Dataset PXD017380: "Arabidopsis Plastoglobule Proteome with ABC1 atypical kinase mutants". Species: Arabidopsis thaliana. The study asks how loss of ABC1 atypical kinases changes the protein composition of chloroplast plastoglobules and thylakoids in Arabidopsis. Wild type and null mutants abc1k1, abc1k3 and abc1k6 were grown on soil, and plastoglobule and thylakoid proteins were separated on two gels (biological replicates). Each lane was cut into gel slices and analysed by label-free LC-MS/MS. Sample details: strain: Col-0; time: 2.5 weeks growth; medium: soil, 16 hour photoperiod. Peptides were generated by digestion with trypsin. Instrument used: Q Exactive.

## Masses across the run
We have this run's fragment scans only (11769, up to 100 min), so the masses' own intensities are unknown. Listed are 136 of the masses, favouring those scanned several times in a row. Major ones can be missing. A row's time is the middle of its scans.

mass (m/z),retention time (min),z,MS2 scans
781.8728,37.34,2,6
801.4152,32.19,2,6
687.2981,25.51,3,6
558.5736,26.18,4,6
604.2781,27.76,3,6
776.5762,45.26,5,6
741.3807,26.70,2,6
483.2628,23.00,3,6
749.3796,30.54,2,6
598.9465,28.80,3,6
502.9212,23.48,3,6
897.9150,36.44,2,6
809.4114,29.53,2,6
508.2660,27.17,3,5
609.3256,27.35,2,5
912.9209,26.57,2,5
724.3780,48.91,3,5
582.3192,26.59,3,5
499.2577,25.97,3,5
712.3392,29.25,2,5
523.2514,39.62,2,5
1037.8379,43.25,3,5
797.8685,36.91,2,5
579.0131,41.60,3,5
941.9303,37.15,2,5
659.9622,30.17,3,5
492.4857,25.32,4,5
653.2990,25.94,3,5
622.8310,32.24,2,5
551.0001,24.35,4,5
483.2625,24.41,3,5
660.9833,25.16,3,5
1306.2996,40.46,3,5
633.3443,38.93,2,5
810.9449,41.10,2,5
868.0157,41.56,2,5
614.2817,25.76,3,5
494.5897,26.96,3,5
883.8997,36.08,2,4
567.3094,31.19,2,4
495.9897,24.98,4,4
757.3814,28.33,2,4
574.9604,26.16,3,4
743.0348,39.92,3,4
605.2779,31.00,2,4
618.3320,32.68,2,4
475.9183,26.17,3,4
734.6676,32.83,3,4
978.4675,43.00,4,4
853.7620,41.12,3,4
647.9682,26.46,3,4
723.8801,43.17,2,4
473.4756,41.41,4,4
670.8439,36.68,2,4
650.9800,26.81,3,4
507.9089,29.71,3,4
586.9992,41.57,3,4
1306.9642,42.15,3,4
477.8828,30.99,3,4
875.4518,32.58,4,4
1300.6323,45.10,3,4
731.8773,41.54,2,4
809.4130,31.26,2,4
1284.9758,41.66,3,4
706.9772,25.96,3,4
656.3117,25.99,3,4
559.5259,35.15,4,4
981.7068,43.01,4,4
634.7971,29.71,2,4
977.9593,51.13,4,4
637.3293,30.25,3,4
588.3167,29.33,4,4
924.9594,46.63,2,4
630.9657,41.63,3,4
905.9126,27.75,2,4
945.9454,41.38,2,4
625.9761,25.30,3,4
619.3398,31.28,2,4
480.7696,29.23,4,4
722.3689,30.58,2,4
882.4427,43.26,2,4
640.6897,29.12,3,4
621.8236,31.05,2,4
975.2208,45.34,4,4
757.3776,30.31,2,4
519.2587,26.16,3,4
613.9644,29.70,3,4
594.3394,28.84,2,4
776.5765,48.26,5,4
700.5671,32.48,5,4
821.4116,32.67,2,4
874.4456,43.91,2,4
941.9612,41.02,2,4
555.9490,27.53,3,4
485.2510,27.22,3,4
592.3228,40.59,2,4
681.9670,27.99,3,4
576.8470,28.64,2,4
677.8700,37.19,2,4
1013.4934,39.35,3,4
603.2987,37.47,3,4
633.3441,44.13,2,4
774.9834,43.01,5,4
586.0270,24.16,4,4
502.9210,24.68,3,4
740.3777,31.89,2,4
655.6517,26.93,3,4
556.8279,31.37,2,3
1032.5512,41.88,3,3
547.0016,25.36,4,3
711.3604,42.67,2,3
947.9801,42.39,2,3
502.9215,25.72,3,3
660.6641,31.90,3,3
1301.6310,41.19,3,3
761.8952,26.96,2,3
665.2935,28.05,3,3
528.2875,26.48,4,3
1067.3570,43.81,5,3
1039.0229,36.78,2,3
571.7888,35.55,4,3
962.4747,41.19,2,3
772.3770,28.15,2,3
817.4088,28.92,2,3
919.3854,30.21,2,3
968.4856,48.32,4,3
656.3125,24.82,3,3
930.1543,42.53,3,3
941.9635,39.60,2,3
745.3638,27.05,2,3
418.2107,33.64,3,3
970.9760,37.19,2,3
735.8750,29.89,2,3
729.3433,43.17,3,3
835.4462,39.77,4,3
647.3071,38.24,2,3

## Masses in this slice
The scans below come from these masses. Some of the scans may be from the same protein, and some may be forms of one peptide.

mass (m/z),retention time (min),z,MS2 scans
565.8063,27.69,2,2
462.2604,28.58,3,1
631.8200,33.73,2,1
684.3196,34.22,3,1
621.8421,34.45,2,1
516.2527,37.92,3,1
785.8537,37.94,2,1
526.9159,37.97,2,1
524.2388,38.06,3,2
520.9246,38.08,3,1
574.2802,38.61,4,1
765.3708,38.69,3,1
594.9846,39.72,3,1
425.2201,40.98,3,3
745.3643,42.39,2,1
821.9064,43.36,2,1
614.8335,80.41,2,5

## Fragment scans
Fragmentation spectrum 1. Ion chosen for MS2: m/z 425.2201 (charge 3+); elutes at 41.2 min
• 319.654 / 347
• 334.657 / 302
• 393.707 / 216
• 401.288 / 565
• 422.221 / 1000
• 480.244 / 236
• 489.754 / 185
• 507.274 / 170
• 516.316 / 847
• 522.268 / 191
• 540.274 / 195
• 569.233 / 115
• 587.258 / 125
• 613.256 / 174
Assigned peaks:
393.71: y6++
401.29: y3+
422.22: y7++
522.27: y4-H2O+
540.27: y4+
Best hit: ESTLGFVDLLR, carrying an aluminium ion in place of three protons (+23.958 Da) at an undetermined site (low, 40%)

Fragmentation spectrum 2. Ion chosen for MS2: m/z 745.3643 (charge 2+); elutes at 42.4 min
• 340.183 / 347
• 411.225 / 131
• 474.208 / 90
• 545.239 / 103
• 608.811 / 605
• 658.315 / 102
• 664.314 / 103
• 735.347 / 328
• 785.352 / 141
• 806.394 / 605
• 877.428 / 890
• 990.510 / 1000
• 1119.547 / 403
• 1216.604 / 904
Assigned peaks:
411.23: PELA internal
608.81: y11++
664.31: y5+
735.35: y6+
806.39: y7+
877.43: y8+
990.51: y9+
1119.55: y10+
1216.60: y11+
Best hit: WSPELAAACEVWK (high, 99%)

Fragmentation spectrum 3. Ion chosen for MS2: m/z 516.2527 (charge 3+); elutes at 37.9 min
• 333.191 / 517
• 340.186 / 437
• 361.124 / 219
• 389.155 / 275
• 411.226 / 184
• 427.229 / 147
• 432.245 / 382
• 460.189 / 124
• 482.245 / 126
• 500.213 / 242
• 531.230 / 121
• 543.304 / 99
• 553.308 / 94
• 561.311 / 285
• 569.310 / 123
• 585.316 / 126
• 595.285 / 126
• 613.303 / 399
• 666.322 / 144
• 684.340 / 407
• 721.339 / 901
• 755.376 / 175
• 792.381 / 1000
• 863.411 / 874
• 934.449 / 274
Against scan 2, this peptide measures about 57.02 Da heavier. Moved by the same mass: scan 2's y5+ to 721.34, y6+ to 792.38, y7+ to 863.41, y8+ to 934.45.
Assigned peaks:
333.19: y2+
340.19: PEL internal
411.23: PELA internal
460.19: AC[+57.0215]EV internal
500.21: b4+
543.30: y4-H2O+
561.31: y4+
595.29: b5-H2O+
613.30: b5+
666.32: b6-H2O+
684.34: b6+
721.34: y5+
755.38: b7+
792.38: y6+
863.41: y7+
934.45: y8+
Best hit: WSPELAAAC[+57.0215]EVWK (high, 99%)

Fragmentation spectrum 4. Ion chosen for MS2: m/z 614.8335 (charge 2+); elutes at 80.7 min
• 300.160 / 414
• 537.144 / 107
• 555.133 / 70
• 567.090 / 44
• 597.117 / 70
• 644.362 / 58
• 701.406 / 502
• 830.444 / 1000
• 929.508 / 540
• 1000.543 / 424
Assigned peaks:
300.16: b3+
644.36: y5+
701.41: y6+
830.44: y7+
929.51: y8+
1000.54: y9+
Best hit: DLAVEGNEIIR (high, 99%)

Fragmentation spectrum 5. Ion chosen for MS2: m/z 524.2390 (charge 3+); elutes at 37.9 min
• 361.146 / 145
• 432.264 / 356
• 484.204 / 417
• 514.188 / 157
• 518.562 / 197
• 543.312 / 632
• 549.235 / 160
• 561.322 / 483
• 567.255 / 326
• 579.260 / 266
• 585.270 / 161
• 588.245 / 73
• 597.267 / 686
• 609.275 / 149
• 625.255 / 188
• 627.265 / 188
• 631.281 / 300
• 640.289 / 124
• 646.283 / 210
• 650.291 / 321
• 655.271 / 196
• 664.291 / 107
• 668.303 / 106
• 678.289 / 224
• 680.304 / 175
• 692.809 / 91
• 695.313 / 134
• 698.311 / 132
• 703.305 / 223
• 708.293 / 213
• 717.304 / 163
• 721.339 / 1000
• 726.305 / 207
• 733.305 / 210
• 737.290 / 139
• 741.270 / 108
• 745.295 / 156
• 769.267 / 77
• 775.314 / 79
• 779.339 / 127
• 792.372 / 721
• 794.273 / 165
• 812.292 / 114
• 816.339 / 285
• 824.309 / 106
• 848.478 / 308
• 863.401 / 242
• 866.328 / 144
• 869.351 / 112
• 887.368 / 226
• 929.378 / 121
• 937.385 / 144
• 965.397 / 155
Assigned peaks:
432.26: y3+
518.56: precursor-NH3+++
640.29: y11-H2O++
680.30: a6+
692.81: y12++
708.29: b6+
721.34: y5+
779.34: b7+
792.37: y6+
863.40: y7+
Best hit: WSPELAAAC[+57.0215]EVWK and an aluminium ion in place of three protons (+23.958 Da), position not fixed by the fragments (low, 40%)

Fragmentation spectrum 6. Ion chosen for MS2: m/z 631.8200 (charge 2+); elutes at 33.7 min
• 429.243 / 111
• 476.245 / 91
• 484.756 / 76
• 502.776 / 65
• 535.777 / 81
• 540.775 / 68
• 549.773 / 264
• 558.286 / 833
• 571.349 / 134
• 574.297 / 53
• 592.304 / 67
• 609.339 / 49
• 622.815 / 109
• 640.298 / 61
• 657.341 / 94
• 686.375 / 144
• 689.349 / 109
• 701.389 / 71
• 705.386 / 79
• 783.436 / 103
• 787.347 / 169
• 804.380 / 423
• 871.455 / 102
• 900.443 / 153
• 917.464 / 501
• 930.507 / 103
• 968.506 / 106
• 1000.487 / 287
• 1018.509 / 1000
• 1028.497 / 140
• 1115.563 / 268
Assigned peaks:
549.77: b10-NH3++
558.29: b10++
574.30: b5+
622.82: precursor-H2O++
689.35: y6+
787.35: y7-NH3+
804.38: y7+
900.44: y8-NH3+
917.46: y8+
930.51: b8+
1000.49: y9-H2O+
1018.51: y9+
1115.56: b10+
Best hit: FPTIDKLDGQE (high, 99%)

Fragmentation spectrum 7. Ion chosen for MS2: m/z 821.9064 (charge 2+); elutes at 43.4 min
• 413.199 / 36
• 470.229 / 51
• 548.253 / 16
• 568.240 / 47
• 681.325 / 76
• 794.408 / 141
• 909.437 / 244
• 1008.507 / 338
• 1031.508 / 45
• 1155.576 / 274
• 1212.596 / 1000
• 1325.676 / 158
Assigned peaks:
470.23: b5-H2O+
568.24: y4+
681.33: y5+
794.41: y6+
909.44: y7+
1008.51: y8+
1155.58: y9+
1212.60: y10+
1325.68: y11+
Best hit: ESTLGFVDLLRDDY (high, 99%)

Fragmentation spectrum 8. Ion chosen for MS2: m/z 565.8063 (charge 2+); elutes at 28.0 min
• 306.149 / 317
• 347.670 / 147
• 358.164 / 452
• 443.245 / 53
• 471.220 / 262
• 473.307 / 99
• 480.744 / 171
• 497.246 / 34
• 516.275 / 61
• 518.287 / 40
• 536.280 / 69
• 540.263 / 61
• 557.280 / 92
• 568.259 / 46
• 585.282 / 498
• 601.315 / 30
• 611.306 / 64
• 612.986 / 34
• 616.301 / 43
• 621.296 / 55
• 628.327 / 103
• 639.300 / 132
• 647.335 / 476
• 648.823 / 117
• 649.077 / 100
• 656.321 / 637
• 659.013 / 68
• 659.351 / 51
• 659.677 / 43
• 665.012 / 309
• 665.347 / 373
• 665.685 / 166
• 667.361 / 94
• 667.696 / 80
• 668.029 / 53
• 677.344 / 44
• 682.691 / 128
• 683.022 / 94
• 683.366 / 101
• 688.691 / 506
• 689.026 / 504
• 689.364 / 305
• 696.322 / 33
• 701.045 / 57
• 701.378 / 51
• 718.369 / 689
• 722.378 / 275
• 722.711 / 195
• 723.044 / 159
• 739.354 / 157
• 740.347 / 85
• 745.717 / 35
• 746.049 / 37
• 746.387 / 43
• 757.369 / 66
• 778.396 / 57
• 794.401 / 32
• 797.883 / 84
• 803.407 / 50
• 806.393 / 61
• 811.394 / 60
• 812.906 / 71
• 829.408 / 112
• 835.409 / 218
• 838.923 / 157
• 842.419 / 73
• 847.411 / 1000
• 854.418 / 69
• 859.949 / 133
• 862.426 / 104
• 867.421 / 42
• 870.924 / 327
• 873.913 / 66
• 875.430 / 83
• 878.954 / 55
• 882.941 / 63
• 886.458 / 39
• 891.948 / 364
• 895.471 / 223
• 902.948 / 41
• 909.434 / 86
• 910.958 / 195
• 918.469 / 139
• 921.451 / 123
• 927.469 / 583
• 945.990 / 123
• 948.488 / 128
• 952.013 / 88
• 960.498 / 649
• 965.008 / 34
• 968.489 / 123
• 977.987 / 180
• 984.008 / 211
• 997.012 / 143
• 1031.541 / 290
Assigned peaks:
480.74: y8++
516.28: y9++
557.28: precursor-NH3++
647.34: y5+
718.37: y6+
829.41: y7-H2O+
847.41: y7+
960.50: y8+
1031.54: y9+
Best hit: VALEAC[+71.0371]VQAR (low, 60%)

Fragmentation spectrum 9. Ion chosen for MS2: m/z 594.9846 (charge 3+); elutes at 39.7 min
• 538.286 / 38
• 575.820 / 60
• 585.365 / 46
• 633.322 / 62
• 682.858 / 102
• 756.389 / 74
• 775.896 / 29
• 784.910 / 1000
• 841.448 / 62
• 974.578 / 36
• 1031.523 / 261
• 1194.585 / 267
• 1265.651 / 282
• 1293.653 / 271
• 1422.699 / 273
Assigned peaks:
538.29: y4+
575.82: y9++
633.32: b6+
682.86: y11++
756.39: y12++
775.90: y13-H2O++
784.91: y13++
841.45: y14++
1265.65: y10+
Best hit: TLGFVDLLRDDYVEK (high, 99%)

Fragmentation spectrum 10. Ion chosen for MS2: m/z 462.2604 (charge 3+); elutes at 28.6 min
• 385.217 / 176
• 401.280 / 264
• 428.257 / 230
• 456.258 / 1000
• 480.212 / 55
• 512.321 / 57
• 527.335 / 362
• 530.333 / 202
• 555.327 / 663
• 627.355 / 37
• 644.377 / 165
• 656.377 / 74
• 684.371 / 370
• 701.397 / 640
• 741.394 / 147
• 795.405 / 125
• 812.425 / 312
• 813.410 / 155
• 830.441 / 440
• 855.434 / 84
Compared with scan 4, this peptide measures about 156.11 Da heavier. The peaks in common include that scan's y5+, y6+ and y7+. Shifted by that mass: scan 4's b3+ to 456.26 (b4+ here).
Assigned peaks:
385.22: b3+
456.26: b4+
512.32: y4-H2O+
527.34: a5+
530.33: y4+
555.33: b5+
627.36: y5-NH3+
644.38: y5+
656.38: a6+
684.37: b6+
701.40: y6+
741.39: b7+
812.43: y7-H2O+
813.41: y7-NH3+
830.44: y7+
855.43: b8+
Best hit: RDLAVEGNEIIR (high, 99%)

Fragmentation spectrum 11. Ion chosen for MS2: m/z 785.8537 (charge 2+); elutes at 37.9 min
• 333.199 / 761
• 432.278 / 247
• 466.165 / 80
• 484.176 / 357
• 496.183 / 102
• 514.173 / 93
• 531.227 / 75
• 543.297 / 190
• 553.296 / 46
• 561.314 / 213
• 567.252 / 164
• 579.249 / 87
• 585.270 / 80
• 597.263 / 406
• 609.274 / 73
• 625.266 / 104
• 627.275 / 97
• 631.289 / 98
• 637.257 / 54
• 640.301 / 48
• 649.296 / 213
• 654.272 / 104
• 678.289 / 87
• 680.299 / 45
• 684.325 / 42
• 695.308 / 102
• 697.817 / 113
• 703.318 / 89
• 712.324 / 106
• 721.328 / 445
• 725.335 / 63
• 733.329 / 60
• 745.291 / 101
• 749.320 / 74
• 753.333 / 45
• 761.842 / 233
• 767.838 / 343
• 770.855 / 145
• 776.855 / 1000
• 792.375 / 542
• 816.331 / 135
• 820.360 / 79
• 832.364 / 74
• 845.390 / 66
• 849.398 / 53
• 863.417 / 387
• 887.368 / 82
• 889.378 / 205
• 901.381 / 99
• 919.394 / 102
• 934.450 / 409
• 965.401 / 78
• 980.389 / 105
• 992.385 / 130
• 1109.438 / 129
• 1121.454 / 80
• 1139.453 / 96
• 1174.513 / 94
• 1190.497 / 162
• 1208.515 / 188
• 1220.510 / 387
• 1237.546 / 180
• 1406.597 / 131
Compared with scan 3, the neutral mass is about 23.96 Da heavier. Recurring here: that scan's y2+, y4+, y5+, y6+, y7+ and y8+. Shifted by that mass: scan 3's b5+ to 637.26.
Assigned peaks:
333.20: y2+
543.30: y4-H2O+
561.31: y4+
637.26: b5+
640.30: y11-H2O++
649.30: y11++
703.32: y5-H2O+
721.33: y5+
776.86: precursor-H2O++
792.38: y6+
832.36: b8-H2O+
845.39: y7-H2O+
863.42: y7+
934.45: y8+
992.39: b9-H2O+
1121.45: b10-H2O+
1139.45: b10+
1220.51: b11-H2O+
1406.60: b12-H2O+
Best hit: WSPELAAAC[+57.0215]EVWK plus an aluminium ion in place of three protons (+23.958 Da), site not determined (fairly high, 90%)

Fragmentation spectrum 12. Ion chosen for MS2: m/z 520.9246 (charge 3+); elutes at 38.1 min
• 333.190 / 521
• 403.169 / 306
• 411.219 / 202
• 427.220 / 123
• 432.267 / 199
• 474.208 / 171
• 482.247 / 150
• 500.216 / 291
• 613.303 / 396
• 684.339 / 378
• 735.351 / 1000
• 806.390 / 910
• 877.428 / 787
Compared with scan 3, the neutral mass is about 14.02 Da heavier. Recurring here: scan 3's b4+, b5+, b6+ and y2+. Shifted by that mass: scan 3's y5+ to 735.35, y6+ to 806.39, y7+ to 877.43.
Assigned peaks:
333.19: y2+
403.17: C[+57.0215]E[+14.0157]V internal
427.22: SPEL internal
432.27: y3+
500.22: b4+
613.30: b5+
684.34: b6+
735.35: y5+
806.39: y6+
877.43: y7+
Best hit: WSPELAAAC[+57.0215]E[+14.0157]VWK (fairly high, 90%)

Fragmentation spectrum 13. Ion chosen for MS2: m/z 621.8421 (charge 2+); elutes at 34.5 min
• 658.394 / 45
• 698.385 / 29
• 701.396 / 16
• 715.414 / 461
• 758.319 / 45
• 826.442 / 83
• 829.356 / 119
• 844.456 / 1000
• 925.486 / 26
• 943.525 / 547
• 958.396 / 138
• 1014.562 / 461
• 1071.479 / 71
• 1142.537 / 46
Against scan 4, this peptide measures about 14.02 Da heavier. Shifted by that mass: that scan's y5+ to 658.39, y6+ to 715.41, y7+ to 844.46, y8+ to 943.53, y9+ to 1014.56.
Assigned peaks:
658.39: y5+
698.39: y6-NH3+
715.41: y6+
826.44: y7-H2O+
844.46: y7+
943.53: y8+
1014.56: y9+
Best hit: DLAVEGNE[+14.0157]IIR (medium, 75%) / DLAVEGNEIIR[+14.0157] (very low, 10%)

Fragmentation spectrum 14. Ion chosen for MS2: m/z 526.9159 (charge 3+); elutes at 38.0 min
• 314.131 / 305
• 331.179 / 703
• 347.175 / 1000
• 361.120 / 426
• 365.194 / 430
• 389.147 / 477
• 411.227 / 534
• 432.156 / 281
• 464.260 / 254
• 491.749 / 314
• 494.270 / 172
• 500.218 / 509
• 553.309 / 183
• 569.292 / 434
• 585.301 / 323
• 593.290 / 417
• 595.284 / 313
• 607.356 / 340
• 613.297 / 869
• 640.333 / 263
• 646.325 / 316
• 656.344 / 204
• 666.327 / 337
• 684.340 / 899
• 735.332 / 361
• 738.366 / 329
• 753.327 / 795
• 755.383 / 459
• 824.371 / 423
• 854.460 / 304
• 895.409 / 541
Compared with scan 3, the neutral mass is about 31.99 Da heavier. The peaks in common include scan 3's b4+, b5+, b6+ and b7+. Moved by the same mass: scan 3's y4+ to 593.29, y5+ to 753.33, y6+ to 824.37, y7+ to 895.41.
Assigned peaks:
347.18: y2-H2O+
361.12: AC[+57.0215]E internal
411.23: PELA internal
432.16: AAC[+57.0215]E internal
464.26: y3+
500.22: b4+
593.29: y4+
595.28: b5-H2O+
613.30: b5+
656.34: a6+
666.33: b6-H2O+
684.34: b6+
735.33: y5-H2O+
753.33: y5+
755.38: b7+
824.37: y6+
895.41: y7+
Best hit: WSPELAAAC[+57.0215]EVW[+31.9898]K (fairly high, 85%)

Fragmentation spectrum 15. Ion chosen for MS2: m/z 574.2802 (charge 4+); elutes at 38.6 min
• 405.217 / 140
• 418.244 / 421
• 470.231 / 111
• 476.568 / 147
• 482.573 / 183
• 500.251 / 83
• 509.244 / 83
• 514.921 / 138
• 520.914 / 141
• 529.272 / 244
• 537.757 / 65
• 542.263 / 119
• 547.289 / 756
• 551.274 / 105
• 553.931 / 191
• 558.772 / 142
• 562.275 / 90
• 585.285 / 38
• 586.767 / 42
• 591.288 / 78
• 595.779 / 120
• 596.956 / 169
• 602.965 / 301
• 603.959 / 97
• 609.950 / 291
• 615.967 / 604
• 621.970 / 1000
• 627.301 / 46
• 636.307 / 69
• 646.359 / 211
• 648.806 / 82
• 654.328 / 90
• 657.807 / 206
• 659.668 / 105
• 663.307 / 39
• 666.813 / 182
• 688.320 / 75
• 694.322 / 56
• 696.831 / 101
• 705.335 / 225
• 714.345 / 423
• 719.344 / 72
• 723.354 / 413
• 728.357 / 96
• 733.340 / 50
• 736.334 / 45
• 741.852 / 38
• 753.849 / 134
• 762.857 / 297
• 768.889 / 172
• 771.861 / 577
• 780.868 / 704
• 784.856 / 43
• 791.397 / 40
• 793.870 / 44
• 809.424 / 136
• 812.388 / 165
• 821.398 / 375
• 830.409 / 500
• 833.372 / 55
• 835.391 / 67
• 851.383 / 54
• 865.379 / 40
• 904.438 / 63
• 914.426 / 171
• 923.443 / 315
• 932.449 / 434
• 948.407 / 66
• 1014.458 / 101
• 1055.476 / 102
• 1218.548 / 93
Assigned peaks:
405.22: y6++
418.24: y3+
470.23: b5-H2O+
482.57: y11+++
520.91: y12+++
529.27: y4-H2O+
547.29: y4+
553.93: y13+++
602.97: y14+++
621.97: y15+++
646.36: y5+
657.81: y10-H2O++
659.67: y16+++
666.81: y10++
714.35: y11-H2O++
723.35: y11++
771.86: y12-H2O++
780.87: y12++
791.40: y6-H2O+
809.42: y6+
821.40: y13-H2O++
830.41: y13++
923.44: y15-H2O++
932.45: y15++
948.41: y7+
Best hit: ESTLGFVDLLRDDYVEKDR and an aluminium ion in place of three protons (+23.958 Da), position not fixed by the fragments (fairly high, 90%)

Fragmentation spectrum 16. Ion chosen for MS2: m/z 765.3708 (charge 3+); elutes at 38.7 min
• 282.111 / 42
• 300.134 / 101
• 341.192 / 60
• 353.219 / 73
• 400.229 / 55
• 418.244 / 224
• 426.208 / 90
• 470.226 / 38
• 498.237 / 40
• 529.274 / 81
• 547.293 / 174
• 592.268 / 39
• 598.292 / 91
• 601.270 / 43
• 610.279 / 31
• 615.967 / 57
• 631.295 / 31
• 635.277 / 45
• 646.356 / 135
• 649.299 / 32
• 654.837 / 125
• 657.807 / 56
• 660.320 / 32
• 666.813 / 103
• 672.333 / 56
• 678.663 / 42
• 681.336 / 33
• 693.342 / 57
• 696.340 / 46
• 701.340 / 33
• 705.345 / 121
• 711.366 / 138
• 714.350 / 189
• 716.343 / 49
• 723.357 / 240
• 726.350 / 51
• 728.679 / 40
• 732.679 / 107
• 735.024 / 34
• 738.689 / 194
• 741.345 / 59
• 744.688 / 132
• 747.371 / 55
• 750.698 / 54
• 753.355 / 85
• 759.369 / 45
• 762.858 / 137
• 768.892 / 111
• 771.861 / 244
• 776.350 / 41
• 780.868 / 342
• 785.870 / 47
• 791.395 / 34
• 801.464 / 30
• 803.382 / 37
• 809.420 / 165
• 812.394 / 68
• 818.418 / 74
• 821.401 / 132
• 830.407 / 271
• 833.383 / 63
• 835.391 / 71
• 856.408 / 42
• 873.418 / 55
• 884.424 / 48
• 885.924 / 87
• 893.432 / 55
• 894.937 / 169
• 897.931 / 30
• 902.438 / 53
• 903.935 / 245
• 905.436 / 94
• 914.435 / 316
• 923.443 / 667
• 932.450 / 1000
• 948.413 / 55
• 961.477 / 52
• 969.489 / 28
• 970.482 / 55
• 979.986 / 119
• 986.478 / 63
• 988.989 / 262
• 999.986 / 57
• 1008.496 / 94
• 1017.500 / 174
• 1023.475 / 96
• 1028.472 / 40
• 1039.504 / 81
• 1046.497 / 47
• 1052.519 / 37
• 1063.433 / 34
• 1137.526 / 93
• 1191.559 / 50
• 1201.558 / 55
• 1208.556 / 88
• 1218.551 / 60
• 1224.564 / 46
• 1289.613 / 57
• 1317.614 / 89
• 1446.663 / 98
Same neutral mass as scan 15, in a different charge state and at about the same time. Shared peaks include scan 15's y5+, y6+, y7+, y10++, y11++, y12++, y13++ and y15++.
Assigned peaks:
400.23: y3-H2O+
418.24: y3+
470.23: b5-H2O+
529.27: y4-H2O+
547.29: y4+
601.27: y9-H2O++
610.28: y9++
646.36: y5+
657.81: y10-H2O++
666.81: y10++
693.34: y17+++
714.35: y11-H2O++
723.36: y11++
759.37: precursor-H2O+++
771.86: y12-H2O++
780.87: y12++
809.42: y6+
821.40: y13-H2O++
830.41: y13++
894.94: y14-H2O++
903.94: y14++
923.44: y15-H2O++
932.45: y15++
948.41: y7+
979.99: y16-H2O++
988.99: y16++
1039.50: y17++
1063.43: y8+
Best hit: ESTLGFVDLLRDDYVEKDR and an aluminium ion in place of three protons (+23.958 Da), position not fixed by the fragments (fairly high, 90%)

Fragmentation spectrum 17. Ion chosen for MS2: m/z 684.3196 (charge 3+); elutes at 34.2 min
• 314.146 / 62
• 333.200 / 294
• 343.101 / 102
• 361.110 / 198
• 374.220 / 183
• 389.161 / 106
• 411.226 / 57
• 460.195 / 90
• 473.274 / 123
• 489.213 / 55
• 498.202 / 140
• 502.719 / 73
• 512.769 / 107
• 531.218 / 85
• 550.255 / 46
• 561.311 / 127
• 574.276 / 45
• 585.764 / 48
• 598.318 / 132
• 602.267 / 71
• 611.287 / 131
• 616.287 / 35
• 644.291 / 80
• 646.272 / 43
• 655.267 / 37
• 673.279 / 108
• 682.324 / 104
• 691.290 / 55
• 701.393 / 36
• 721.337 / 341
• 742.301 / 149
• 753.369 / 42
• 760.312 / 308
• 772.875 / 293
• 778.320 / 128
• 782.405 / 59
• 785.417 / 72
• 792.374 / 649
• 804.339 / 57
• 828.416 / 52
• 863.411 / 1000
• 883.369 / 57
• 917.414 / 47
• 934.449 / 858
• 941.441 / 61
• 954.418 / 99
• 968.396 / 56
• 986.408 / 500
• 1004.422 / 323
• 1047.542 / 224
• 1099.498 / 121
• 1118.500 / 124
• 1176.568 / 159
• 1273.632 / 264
Relative to scan 3, the neutral mass is about 504.20 Da heavier. Recurring here: scan 3's y4+, y5+, y6+, y7+ and y8+. Shifted by that mass: that scan's b4+ to 1004.42 (b8+ here).
Assigned peaks:
411.23: PELA internal
489.21: b4+
502.72: b8++
550.26: b9-H2O++
561.31: y4+
585.76: b10-H2O++
673.28: b5-H2O+
691.29: b5+
721.34: y5+
760.31: b6-H2O+
772.88: y13-H2O++
778.32: b6+
792.37: y6+
863.41: y7+
917.41: y8-NH3+
934.45: y8+
986.41: b8-H2O+
1004.42: b8+
1047.54: y9+
1099.50: b9-H2O+
1176.57: y10+
1273.63: y11+
Best hit: EAC[+57.0215]KW[+15.9949]SPELAAAC[+57.0215]EVWK (fairly high, 90%)

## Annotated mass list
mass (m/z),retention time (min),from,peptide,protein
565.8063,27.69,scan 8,VALEAC[+71.0371]VQAR (uncertain),"rbcL, if the peptide is right"
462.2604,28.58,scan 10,RDLAVEGNEIIR,rbcL
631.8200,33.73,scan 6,FPTIDKLDGQE,rbcL
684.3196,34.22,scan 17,EAC[+57.0215]KW[+15.9949]SPELAAAC[+57.0215]EVWK,rbcL
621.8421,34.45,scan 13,DLAVEGNE[+14.0157]IIR (site uncertain),rbcL
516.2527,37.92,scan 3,WSPELAAAC[+57.0215]EVWK,rbcL
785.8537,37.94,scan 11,WSPELAAAC[+57.0215]EVWK + an aluminium ion in place of three protons (+23.958 Da) (site open),rbcL
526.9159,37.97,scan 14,WSPELAAAC[+57.0215]EVW[+31.9898]K,rbcL
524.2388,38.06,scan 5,"WSPELAAAC[+57.0215]EVWK and an aluminium ion in place of three protons (+23.958 Da), position not fixed by the fragments (only a guess)","rbcL, if the peptide is right"
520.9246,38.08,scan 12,WSPELAAAC[+57.0215]E[+14.0157]VWK,rbcL
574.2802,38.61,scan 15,ESTLGFVDLLRDDYVEKDR + an aluminium ion in place of three protons (+23.958 Da) (site open),rbcL
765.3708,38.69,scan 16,"ESTLGFVDLLRDDYVEKDR, carrying an aluminium ion in place of three protons (+23.958 Da) at an undetermined site",rbcL
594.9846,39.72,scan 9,TLGFVDLLRDDYVEK,rbcL
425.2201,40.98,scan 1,ESTLGFVDLLR with an aluminium ion in place of three protons (+23.958 Da) (unlocalised) (only a guess),"rbcL, if the peptide is right"
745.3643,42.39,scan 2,WSPELAAACEVWK,rbcL
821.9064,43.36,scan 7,ESTLGFVDLLRDDY,rbcL
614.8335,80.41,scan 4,DLAVEGNEIIR,rbcL

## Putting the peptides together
- Scans 2, 3, 4, 6, 7, 9, 10, 11, 12, 13, 14, 15, 16 and 17: 8 peptides of Ribulose bisphosphate carboxylase large chain (rbcL, O03042). These scans cover residues 340-358, 435-463 and 469-479 of its 479 residues. Scans 1, 5 and 8 may belong here too.